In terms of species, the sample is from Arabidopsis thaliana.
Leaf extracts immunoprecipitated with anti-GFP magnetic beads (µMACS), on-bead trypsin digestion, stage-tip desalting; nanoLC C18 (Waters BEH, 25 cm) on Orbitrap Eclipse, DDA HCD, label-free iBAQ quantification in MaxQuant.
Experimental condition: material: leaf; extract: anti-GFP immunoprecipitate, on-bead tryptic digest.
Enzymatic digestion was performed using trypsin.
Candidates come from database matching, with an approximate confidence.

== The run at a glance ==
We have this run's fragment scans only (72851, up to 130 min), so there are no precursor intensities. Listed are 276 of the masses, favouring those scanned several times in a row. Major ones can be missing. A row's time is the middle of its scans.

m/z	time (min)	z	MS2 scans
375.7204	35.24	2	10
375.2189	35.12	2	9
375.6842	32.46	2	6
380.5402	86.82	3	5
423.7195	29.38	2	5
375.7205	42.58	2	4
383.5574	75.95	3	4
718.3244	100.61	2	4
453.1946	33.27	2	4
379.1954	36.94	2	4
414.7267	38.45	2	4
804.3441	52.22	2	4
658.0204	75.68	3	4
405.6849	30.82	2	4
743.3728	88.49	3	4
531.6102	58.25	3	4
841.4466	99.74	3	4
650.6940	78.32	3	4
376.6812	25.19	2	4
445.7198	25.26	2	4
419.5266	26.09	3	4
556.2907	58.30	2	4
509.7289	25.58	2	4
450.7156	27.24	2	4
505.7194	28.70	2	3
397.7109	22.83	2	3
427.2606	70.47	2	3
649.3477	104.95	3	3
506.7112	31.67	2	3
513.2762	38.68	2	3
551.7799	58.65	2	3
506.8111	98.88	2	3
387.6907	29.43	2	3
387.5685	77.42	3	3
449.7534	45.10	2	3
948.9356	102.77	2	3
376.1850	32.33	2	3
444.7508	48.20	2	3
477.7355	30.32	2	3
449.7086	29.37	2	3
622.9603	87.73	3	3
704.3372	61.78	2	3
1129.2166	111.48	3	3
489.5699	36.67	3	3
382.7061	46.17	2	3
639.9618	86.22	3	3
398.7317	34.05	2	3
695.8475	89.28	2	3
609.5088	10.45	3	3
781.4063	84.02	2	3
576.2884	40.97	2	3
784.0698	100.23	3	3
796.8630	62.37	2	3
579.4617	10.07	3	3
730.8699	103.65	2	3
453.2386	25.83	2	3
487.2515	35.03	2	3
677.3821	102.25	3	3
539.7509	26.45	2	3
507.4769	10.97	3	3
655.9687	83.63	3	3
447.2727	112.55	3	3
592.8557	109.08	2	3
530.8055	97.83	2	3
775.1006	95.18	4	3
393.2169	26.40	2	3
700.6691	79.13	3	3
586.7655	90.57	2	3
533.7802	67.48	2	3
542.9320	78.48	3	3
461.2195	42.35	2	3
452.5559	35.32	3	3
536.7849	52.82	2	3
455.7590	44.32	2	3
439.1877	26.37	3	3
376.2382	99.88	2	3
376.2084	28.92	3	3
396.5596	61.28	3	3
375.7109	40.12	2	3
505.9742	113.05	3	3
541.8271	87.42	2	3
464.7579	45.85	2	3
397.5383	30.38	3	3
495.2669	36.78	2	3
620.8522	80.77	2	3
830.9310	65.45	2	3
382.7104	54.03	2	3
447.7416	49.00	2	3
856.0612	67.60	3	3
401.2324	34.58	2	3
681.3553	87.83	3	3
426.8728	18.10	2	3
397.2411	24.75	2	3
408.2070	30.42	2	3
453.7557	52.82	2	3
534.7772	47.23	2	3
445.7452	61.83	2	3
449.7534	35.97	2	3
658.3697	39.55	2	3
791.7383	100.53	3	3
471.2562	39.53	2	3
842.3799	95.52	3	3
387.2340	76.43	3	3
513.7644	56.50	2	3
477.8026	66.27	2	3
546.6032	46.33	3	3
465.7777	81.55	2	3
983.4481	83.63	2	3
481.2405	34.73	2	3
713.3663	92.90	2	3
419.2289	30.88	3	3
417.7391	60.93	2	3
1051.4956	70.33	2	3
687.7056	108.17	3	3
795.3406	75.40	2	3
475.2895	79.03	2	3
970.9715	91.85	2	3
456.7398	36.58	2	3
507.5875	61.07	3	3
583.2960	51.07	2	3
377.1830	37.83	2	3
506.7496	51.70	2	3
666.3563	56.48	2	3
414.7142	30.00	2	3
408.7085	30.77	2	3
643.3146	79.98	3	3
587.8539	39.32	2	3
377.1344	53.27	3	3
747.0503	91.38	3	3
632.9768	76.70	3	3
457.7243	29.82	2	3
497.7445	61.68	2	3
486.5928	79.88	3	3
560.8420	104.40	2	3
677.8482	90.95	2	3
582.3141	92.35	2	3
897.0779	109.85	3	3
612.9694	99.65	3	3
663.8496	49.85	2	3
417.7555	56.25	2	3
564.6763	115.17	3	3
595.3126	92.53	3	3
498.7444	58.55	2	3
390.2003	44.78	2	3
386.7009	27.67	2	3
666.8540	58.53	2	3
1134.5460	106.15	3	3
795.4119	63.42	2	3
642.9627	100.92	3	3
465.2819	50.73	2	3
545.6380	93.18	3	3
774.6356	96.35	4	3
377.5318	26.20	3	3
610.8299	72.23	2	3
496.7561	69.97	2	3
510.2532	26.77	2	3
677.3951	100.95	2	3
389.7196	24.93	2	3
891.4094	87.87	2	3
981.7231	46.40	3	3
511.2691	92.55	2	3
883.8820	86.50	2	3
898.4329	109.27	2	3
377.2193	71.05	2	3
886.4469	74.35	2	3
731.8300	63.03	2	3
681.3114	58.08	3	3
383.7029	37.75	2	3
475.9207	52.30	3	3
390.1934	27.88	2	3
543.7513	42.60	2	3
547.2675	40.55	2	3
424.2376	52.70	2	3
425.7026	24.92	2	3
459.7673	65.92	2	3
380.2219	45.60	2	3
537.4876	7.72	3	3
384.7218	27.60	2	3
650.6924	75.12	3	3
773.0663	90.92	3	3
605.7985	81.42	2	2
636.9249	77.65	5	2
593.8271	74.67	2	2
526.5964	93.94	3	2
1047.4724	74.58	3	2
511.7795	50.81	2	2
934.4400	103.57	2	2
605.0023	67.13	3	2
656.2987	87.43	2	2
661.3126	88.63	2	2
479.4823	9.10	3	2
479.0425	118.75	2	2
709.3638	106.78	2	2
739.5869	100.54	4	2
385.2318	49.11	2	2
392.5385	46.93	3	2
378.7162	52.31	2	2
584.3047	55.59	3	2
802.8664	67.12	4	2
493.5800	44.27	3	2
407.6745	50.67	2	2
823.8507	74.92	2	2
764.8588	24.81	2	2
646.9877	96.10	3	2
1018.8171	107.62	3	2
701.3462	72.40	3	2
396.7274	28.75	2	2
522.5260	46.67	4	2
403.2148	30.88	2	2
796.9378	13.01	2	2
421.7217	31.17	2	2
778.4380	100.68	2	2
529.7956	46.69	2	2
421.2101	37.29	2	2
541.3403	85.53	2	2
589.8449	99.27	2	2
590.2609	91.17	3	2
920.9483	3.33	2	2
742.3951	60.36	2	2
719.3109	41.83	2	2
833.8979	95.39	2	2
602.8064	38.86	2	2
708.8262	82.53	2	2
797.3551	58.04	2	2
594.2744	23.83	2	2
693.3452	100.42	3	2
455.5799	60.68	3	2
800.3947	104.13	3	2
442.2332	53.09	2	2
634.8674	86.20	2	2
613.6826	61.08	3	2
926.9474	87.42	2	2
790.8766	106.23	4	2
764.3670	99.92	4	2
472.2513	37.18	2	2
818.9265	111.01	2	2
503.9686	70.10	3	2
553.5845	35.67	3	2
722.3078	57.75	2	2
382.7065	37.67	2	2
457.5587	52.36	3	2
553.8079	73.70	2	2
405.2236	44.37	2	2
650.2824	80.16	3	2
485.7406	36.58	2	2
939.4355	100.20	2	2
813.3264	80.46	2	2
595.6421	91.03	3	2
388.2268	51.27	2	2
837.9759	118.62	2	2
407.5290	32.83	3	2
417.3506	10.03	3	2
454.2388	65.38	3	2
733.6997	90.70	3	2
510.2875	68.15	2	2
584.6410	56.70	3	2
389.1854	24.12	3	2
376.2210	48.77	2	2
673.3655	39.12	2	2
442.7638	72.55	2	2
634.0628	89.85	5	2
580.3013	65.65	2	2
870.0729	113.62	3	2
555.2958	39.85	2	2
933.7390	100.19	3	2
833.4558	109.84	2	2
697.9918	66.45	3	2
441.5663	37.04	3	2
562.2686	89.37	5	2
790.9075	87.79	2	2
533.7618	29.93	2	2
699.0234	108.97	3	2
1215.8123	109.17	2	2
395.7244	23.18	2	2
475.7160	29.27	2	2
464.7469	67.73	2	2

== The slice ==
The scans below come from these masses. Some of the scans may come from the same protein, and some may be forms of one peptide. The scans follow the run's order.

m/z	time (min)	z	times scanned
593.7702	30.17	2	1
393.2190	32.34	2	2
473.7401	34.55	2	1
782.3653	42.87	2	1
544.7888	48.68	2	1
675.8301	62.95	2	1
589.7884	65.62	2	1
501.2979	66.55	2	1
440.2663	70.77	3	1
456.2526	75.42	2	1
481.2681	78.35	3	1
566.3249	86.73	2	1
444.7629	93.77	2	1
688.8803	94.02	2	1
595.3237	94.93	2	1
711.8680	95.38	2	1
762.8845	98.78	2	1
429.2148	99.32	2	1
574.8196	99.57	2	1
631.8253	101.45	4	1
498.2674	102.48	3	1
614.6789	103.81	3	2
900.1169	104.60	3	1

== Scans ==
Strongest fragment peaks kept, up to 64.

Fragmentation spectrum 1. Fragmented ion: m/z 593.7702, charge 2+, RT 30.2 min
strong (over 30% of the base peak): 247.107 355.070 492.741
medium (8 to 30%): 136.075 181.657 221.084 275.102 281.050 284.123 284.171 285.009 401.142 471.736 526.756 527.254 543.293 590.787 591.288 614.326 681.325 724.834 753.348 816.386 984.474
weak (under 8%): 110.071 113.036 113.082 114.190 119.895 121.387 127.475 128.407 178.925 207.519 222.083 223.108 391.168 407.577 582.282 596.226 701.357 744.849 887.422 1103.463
Candidate peptides:
  DSPADSASPSPR	0.99
From: Guanylate-binding family protein (GBPL3, F4KG14)
Peak identities:
284.123	int. PAD
492.741	y10(2+)
527.254	y11-H2O(2+)
543.293	y5
614.326	y6
701.357	y7
816.386	y8
887.422	y9
984.474	y10

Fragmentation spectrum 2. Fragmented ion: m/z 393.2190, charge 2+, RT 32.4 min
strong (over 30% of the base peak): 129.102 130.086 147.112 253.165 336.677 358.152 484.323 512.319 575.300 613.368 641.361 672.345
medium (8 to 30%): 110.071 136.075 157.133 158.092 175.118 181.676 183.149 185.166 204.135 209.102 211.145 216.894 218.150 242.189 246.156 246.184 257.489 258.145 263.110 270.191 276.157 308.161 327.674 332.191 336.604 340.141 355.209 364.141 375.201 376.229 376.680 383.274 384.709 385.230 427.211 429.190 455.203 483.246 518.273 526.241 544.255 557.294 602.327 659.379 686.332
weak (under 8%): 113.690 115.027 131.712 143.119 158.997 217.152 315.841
Candidate peptides:
  LPGYHAK	0.99
From: Dehydrin ERD10 (ERD10, P42759) (or a close relative)
Peak identities:
110.071	H immonium
129.102	y1-H2O
130.086	y1-NH3
136.075	Y immonium
147.112	y1
183.149	a2
211.145	b2
218.150	y2
336.677	y6(2+)
355.209	y3
358.152	int. GYH
384.709	parent-NH3(2+)
429.190	int. GYHA
455.203	int. PGYH
518.273	y4
526.241	int. PGYHA
575.300	y5
672.345	y6

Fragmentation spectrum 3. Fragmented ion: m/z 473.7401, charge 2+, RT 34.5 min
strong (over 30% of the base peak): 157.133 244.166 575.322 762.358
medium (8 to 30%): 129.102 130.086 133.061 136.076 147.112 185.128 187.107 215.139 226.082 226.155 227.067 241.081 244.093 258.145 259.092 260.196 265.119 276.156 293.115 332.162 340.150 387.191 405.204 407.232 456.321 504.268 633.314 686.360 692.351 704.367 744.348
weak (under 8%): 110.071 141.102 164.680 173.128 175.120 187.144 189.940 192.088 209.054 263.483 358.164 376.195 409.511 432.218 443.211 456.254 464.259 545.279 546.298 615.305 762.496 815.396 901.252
Candidate peptides:
  AIEEVEEK	0.99
From: Translocase of chloroplast 159, chloroplastic (TOC159, O81283)
Peak identities:
129.102	y1-H2O
130.086	y1-NH3
147.112	y1
157.133	a2
185.128	b2
241.081	int. EE-H2O
258.145	y2-H2O
259.092	int. EE
276.156	y2
340.150	int. EEV-H2O
358.164	int. EEV
387.191	y3-H2O
405.204	y3
443.211	b4
504.268	y4
615.305	y5-H2O
633.314	y5
744.348	y6-H2O
762.358	y6

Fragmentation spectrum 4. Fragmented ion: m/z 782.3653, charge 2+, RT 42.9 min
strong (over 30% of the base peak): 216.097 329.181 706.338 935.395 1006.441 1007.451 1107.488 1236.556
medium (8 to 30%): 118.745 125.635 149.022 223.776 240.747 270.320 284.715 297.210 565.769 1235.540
Candidate peptides:
  TNIQTANDDESLSR	0.90
From: AP-3 complex subunit delta (DELTA-ADR, Q9C744)
Peak identities:
216.097	b2
329.181	b3
706.338	y6
935.395	y8
1006.441	y9
1007.451	y9+i
1107.488	y10
1235.540	y11

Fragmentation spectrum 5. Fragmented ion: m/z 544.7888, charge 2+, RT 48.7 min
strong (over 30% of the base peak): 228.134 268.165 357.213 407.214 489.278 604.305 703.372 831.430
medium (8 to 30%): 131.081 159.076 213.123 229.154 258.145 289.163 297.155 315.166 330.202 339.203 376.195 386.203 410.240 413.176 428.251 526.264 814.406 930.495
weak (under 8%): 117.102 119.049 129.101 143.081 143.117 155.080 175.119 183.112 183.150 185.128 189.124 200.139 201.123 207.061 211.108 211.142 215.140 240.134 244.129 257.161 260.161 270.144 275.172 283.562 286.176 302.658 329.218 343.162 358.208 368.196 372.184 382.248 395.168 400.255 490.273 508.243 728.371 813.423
Candidate peptides:
  SAVQVDISGGR	0.99
From: Small ribosomal subunit protein eS7z (RPS7A, Q9C514)
Peak identities:
131.081	a2
159.076	b2
175.119	y1
183.112	int. IS-H2O
200.139	int. VQ-CO
201.123	int. IS
228.134	int. VQ
240.134	b3-H2O
258.145	b3
289.163	y3
302.658	y6(2+)
315.166	int. ISGG
343.162	int. QVD
358.208	a4
368.196	b4-H2O
376.195	y4
386.203	b4
407.214	y8-H2O(2+)
489.278	y5
604.305	y6
703.372	y7
813.423	y8-H2O
814.406	y8-NH3
831.430	y8
930.495	y9

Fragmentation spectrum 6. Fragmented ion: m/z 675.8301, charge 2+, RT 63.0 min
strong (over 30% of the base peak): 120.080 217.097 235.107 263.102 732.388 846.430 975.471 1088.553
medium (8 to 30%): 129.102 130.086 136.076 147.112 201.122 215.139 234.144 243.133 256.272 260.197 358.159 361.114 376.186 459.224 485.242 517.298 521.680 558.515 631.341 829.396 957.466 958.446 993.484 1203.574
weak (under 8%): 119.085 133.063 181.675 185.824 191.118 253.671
Candidate peptides:
  FDLENTNQELK	0.99
From: Small ribosomal subunit protein eS7z (RPS7A, Q9C514) (or a close relative)
Peak identities:
120.080	F immonium
129.102	y1-H2O
130.086	y1-NH3
147.112	y1
215.139	int. LE-CO
235.107	a2
243.133	int. LE
260.197	y2
263.102	b2
358.159	int. DLE
376.186	b3
517.298	y4
631.341	y5
732.388	y6
829.396	y7-NH3
846.430	y7
957.466	y8-H2O
958.446	y8-NH3
975.471	y8
1088.553	y9
1203.574	y10

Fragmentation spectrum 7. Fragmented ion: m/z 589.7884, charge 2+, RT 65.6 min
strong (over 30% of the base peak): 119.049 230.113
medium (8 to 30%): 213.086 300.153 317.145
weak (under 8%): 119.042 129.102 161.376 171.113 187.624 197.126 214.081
Candidate peptides:
  IGEITSGGFSPN	0.85
From: Aminomethyltransferase, mitochondrial (GDCST, O65396)
Peak identities:
171.113	b2
213.086	y2-NH3
230.113	y2
300.153	b3
317.145	y3

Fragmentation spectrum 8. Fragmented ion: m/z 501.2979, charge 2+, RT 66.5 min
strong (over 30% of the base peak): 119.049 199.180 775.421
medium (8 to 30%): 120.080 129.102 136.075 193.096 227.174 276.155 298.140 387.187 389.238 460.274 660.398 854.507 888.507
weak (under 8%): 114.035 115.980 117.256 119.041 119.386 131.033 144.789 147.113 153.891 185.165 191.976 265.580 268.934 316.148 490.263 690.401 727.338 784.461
Candidate peptides:
  LIDSIAIEK	0.99
From: Guanylate-binding family protein (GBPL3, F4KG14)
Peak identities:
129.102	y1-H2O
147.113	y1
199.180	a2
227.174	b2
276.155	y2
387.187	int. DSIA
389.238	y3
460.274	y4
660.398	y6
775.421	y7
888.507	y8

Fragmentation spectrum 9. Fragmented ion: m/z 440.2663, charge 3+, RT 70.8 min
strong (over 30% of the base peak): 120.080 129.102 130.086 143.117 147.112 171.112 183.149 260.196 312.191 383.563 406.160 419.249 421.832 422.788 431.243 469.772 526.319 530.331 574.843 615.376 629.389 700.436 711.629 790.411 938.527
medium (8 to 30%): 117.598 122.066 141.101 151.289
Candidate peptides:
  VAPLTHAVGNVLK	0.99
From: Triose phosphate/phosphate translocator TPT, chloroplastic (TPT, Q9ZSR7)
Peak identities:
129.102	y1-H2O
130.086	y1-NH3
143.117	a2
147.112	y1
171.112	b2
260.196	y2
312.191	int. PLT
383.563	y11(3+)
419.249	y8(2+)
469.772	y9(2+)
526.319	y10(2+)
530.331	y5
574.843	y11(2+)
629.389	y6
700.436	y7
938.527	y9

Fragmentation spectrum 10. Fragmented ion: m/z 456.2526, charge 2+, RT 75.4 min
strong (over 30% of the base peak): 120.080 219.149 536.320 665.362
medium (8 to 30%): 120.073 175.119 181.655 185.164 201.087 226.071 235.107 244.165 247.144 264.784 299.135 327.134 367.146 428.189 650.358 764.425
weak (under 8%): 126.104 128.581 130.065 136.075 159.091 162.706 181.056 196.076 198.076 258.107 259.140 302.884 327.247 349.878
Candidate peptides:
  FVEFLTR	0.80
From: Importin subunit alpha-2 (IMPA2, F4JL11), if the peptide is right
Peak identities:
120.080	F immonium
175.119	y1
219.149	a2
247.144	b2
259.140	y2-NH3
536.320	y4
665.362	y5
764.425	y6

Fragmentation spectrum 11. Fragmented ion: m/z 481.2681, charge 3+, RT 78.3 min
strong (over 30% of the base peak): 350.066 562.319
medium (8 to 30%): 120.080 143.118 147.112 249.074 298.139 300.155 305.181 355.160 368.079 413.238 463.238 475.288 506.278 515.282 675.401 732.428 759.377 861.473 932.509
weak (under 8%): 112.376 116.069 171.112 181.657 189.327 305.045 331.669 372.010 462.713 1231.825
Candidate peptides:
  VAEIPAEGLSGLGTK	0.99
From: Large ribosomal subunit protein eL31z (RPL31A, Q9SLL7) (or a close relative)
Peak identities:
116.069	y2-NH3(2+)
143.118	a2
147.112	y1
171.112	b2
298.139	int. PAE
300.155	b3
305.181	y3
355.160	int. PAEG
413.238	b4
475.288	y5
506.278	y11-H2O(2+)
515.282	y11(2+)
562.319	y6
675.401	y7
732.428	y8
861.473	y9
932.509	y10

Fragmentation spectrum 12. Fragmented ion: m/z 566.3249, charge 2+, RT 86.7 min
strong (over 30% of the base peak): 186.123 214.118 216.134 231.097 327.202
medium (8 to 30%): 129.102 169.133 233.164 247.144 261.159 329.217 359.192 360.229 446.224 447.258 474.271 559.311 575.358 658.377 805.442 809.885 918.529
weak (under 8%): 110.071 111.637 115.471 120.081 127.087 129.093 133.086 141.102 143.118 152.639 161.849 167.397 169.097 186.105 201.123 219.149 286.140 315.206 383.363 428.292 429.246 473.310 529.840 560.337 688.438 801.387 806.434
Candidate peptides:
  NVLFVISKPD	0.99
From: Nascent polypeptide-associated complex subunit alpha-like protein 4 (At4g10480, Q9SZY1) (or a close relative)
Peak identities:
120.081	F immonium
186.123	a2
201.123	int. IS
214.118	b2
216.134	int. SK
219.149	int. FV-CO
231.097	y2
233.164	int. LF-CO
247.144	int. FV
261.159	int. LF
327.202	b3
329.217	int. ISK
359.192	y3
360.229	int. VLF
446.224	y4
447.258	int. FVIS
473.310	int. LFVI
474.271	b4
559.311	y5
658.377	y6
805.442	y7
918.529	y8

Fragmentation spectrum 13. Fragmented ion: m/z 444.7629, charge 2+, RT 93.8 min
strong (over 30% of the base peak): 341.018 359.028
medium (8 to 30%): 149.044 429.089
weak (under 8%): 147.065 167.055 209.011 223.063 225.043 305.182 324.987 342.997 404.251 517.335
Candidate peptides:
  [Gln->pyro-Glu]-QFLIVGTK	0.90
From: Small ribosomal subunit protein uS2c (rps2, P56797)
Peak identities:
305.182	y3
404.251	y4
517.335	y5

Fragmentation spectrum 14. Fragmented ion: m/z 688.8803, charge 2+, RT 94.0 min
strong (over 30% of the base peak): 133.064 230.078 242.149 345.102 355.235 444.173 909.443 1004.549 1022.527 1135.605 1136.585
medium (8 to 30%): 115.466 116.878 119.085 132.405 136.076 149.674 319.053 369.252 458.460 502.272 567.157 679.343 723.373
Candidate peptides:
  LQLLGESNFISR	0.90
From: AP-3 complex subunit delta (DELTA-ADR, Q9C744)
Peak identities:
242.149	b2
355.235	b3
723.373	y6
909.443	y8
1022.527	y9
1135.605	y10

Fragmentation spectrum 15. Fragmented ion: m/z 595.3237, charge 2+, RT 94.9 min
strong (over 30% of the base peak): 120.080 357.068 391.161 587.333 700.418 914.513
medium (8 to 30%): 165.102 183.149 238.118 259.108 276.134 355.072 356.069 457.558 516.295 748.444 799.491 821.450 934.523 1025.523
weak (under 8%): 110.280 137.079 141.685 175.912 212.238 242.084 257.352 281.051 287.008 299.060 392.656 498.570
Candidate peptides:
  FQDVLPAMIR	0.90
From: TOG domain-containing protein (AN1_LOCUS22780, A0A654G2K9)
Peak identities:
120.080	F immonium
259.108	b2-NH3
276.134	b2
391.161	b3
587.333	y5
700.418	y6
799.491	y7
914.513	y8

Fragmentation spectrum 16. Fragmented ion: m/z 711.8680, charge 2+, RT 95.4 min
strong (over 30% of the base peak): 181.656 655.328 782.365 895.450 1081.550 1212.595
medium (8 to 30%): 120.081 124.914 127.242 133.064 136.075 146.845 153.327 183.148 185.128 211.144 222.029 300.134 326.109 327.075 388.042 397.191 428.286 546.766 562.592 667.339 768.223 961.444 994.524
Candidate peptides:
  LPMSVIDDYTIR	0.99
From: NAD(P)H-quinone oxidoreductase subunit I, chloroplastic (ndhI, P56755)
Peak identities:
136.075	Y immonium
183.148	a2
211.144	b2
655.328	y11(2+)
667.339	y5
782.365	y6
895.450	y7
994.524	y8
1081.550	y9
1212.595	y10

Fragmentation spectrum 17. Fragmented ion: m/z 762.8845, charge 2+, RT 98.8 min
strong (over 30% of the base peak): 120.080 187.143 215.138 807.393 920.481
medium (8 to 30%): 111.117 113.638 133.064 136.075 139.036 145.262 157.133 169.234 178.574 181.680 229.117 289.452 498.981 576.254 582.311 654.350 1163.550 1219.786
Candidate peptides:
  TLFNELEVVEGM[Oxidation]K	0.85
From: Chaperonin CPN60, mitochondrial (CPN60, P29197) (or a close relative)
Peak identities:
120.080	F immonium
187.143	a2
215.138	b2
229.117	int. EV
807.393	y7
920.481	y8
1163.550	y10

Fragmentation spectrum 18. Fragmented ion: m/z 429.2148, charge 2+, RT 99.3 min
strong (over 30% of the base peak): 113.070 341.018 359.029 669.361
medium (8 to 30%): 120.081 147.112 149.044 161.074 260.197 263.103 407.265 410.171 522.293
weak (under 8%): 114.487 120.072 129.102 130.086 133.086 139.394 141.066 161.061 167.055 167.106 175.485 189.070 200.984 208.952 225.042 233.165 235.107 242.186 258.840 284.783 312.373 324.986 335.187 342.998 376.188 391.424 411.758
Candidate peptides:
  GMFDFLK	0.99
From: Dehydrin ERD10 (ERD10, P42759)
Peak identities:
120.081	F immonium
129.102	y1-H2O
130.086	y1-NH3
147.112	y1
161.074	a2
189.070	b2
242.186	y2-H2O
260.197	y2
335.187	y5(2+)
376.188	int. DFL
407.265	y3
410.171	int. FDF
522.293	y4
669.361	y5

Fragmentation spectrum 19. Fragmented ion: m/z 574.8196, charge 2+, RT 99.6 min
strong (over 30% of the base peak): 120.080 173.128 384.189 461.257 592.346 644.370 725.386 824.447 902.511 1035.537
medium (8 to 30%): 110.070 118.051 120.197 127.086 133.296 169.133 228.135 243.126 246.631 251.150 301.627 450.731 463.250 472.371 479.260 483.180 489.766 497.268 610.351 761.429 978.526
Candidate peptides:
  LGGPVDILHLD	0.99
From: Arginase 2, chloroplastic/mitochondrial (ARGAH2, Q9ZPF5) (or a close relative)
Peak identities:
110.070	H immonium
228.135	b3
251.150	int. LH
384.189	y3
461.257	y8(2+)
479.260	y4-H2O
489.766	y9(2+)
497.268	y4
592.346	y5-H2O
610.351	y5
725.386	y6
824.447	y7
902.511	b9
978.526	y9
1035.537	y10

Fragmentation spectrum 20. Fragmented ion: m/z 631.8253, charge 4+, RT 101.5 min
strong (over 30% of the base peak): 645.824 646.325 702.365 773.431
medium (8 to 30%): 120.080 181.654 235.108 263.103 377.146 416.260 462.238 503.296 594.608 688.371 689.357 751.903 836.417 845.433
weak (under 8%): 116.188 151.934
Candidate peptides:
  VLHDPIRETDNIVADFGESAIGR	0.90
From: Alkaline/neutral invertase CINV1 (CINV1, Q9LQF2)
Peak identities:
120.080	F immonium
416.260	y4
503.296	y5
645.824	b11(2+)
646.325	b11(2+)+i
689.357	y7
702.365	b12(2+)
751.903	b13(2+)
836.417	y8

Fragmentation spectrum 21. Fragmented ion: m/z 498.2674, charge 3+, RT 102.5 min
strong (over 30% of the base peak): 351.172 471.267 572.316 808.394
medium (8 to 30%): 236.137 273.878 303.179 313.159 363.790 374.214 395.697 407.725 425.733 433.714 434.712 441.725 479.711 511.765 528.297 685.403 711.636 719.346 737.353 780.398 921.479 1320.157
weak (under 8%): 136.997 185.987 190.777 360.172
Candidate peptides:
  RGFSTTSAITPAAGR	0.90
Peak identities:
236.137	y5(2+)
303.179	y3
360.172	b7-H2O(2+)
374.214	y4
395.697	b8-H2O(2+)
471.267	y5
511.765	b10(2+)
572.316	y6
685.403	y7
719.346	b7-H2O
737.353	b7
780.398	a8
808.394	b8
921.479	b9

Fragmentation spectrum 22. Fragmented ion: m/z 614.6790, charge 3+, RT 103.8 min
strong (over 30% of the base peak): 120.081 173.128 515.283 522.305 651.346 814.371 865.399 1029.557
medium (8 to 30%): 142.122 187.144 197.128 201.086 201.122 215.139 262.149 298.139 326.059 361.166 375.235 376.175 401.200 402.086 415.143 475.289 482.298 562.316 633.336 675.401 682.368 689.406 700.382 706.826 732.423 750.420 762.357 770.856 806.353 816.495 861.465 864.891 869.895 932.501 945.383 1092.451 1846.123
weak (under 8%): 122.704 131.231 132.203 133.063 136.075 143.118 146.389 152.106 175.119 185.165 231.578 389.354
Relative to scan 11, this peptide measures about 400.23 Da heavier. The peaks in common include that scan's y5, y6, y7, y8, y9, y10 and y11(2+). Moved by the same mass: scan 11's b3 to 700.382 (b7 here).
Candidate peptides:
  SLVTVAEIPAEGLSGLGTK	0.99
From: Large ribosomal subunit protein eL31z (RPL31A, Q9SLL7) (or a close relative)
Peak identities:
173.128	a2
201.122	b2
298.139	int. PAE
401.200	int. TVAE
475.289	y5
482.298	b5-H2O
515.283	y11(2+)
562.316	y6
675.401	y7
682.368	b7-H2O
700.382	b7
732.423	y8
861.465	y9
932.501	y10
1029.557	y11

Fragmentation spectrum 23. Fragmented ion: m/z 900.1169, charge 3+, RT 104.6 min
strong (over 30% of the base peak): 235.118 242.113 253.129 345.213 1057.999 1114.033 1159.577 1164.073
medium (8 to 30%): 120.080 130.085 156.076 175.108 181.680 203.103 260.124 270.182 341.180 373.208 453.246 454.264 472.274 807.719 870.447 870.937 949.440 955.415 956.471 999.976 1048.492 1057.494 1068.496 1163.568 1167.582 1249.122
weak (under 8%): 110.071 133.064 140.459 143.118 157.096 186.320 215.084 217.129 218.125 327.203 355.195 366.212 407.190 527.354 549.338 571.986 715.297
Candidate peptides:
  TTGIVLDSGDGVSHTVPIYEGFSLPH	0.99
From: Actin-8 (ACT8, Q96293) (or a close relative)
Peak identities:
110.071	H immonium
120.080	F immonium
156.076	y1
157.096	int. GV
175.108	a2
203.103	b2
235.118	y2-H2O
242.113	b3-H2O
253.129	y2
260.124	b3
270.182	int. GIV
345.213	a4
355.195	b4-H2O
366.212	y3
373.208	b4
453.246	y4
454.264	b5-H2O
472.274	b5
870.447	y16(2+)
949.440	y8
956.471	y18(2+)
999.976	y19(2+)
1048.492	y20-H2O(2+)
1057.494	y20(2+)
1057.999	y20(2+)+i
1114.033	y21(2+)
1159.577	y10
1163.568	y22(2+)
1164.073	y22(2+)+i

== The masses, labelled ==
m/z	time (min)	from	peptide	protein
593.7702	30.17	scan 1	DSPADSASPSPR	GBPL3
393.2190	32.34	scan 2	LPGYHAK	ERD10 (or a close relative)
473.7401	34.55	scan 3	AIEEVEEK	TOC159
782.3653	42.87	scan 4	TNIQTANDDESLSR	DELTA-ADR
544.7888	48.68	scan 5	SAVQVDISGGR	RPS7A
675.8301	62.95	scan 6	FDLENTNQELK	RPS7A (or a close relative)
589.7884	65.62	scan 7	IGEITSGGFSPN	GDCST
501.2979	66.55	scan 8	LIDSIAIEK	GBPL3
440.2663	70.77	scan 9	VAPLTHAVGNVLK	TPT
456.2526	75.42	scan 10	FVEFLTR (uncertain)	IMPA2, if the peptide is right
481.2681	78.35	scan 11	VAEIPAEGLSGLGTK	RPL31A (or a close relative)
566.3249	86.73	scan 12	NVLFVISKPD	At4g10480 (or a close relative)
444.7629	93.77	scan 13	[Gln->pyro-Glu]-QFLIVGTK	rps2
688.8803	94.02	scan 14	LQLLGESNFISR	DELTA-ADR
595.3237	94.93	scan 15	FQDVLPAMIR	TOG domain-containing protein (A0A654G2K9)
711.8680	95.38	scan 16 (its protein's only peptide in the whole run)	LPMSVIDDYTIR	ndhI (rests on one peptide)
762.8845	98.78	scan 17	TLFNELEVVEGM[Oxidation]K	CPN60 (or a close relative)
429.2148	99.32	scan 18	GMFDFLK	ERD10
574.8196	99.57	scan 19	LGGPVDILHLD	ARGAH2 (or a close relative)
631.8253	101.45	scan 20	VLHDPIRETDNIVADFGESAIGR	CINV1
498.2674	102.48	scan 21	RGFSTTSAITPAAGR	-
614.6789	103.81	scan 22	SLVTVAEIPAEGLSGLGTK	RPL31A (or a close relative)
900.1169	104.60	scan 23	TTGIVLDSGDGVSHTVPIYEGFSLPH	ACT8 (or a close relative)

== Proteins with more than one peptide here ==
- Scans 1 and 8: 2 peptides of Guanylate-binding family protein (GBPL3, F4KG14). These scans cover residues 11-22 and 504-512 of its 1082 residues.
- Scans 2 and 18: 2 peptides of Dehydrin ERD10 (ERD10, P42759). These scans cover residues 31-37 and 241-247 of its 260 residues. 1 of the peptides could also come from a close relative.
- Scans 4 and 14: 2 peptides of AP-3 complex subunit delta (DELTA-ADR, Q9C744). These scans cover residues 26-37 and 775-788 of its 869 residues.
- Scans 5 and 6: 2 peptides of Small ribosomal subunit protein eS7z (RPS7A, Q9C514). These scans cover residues 28-38 and 48-58 of its 191 residues. 1 of the peptides could also come from a close relative.
- Scans 11 and 22: 2 peptides of Large ribosomal subunit protein eL31z (RPL31A, Q9SLL7). These scans cover residues 95-113 of its 119 residues. Each could also come from a close relative.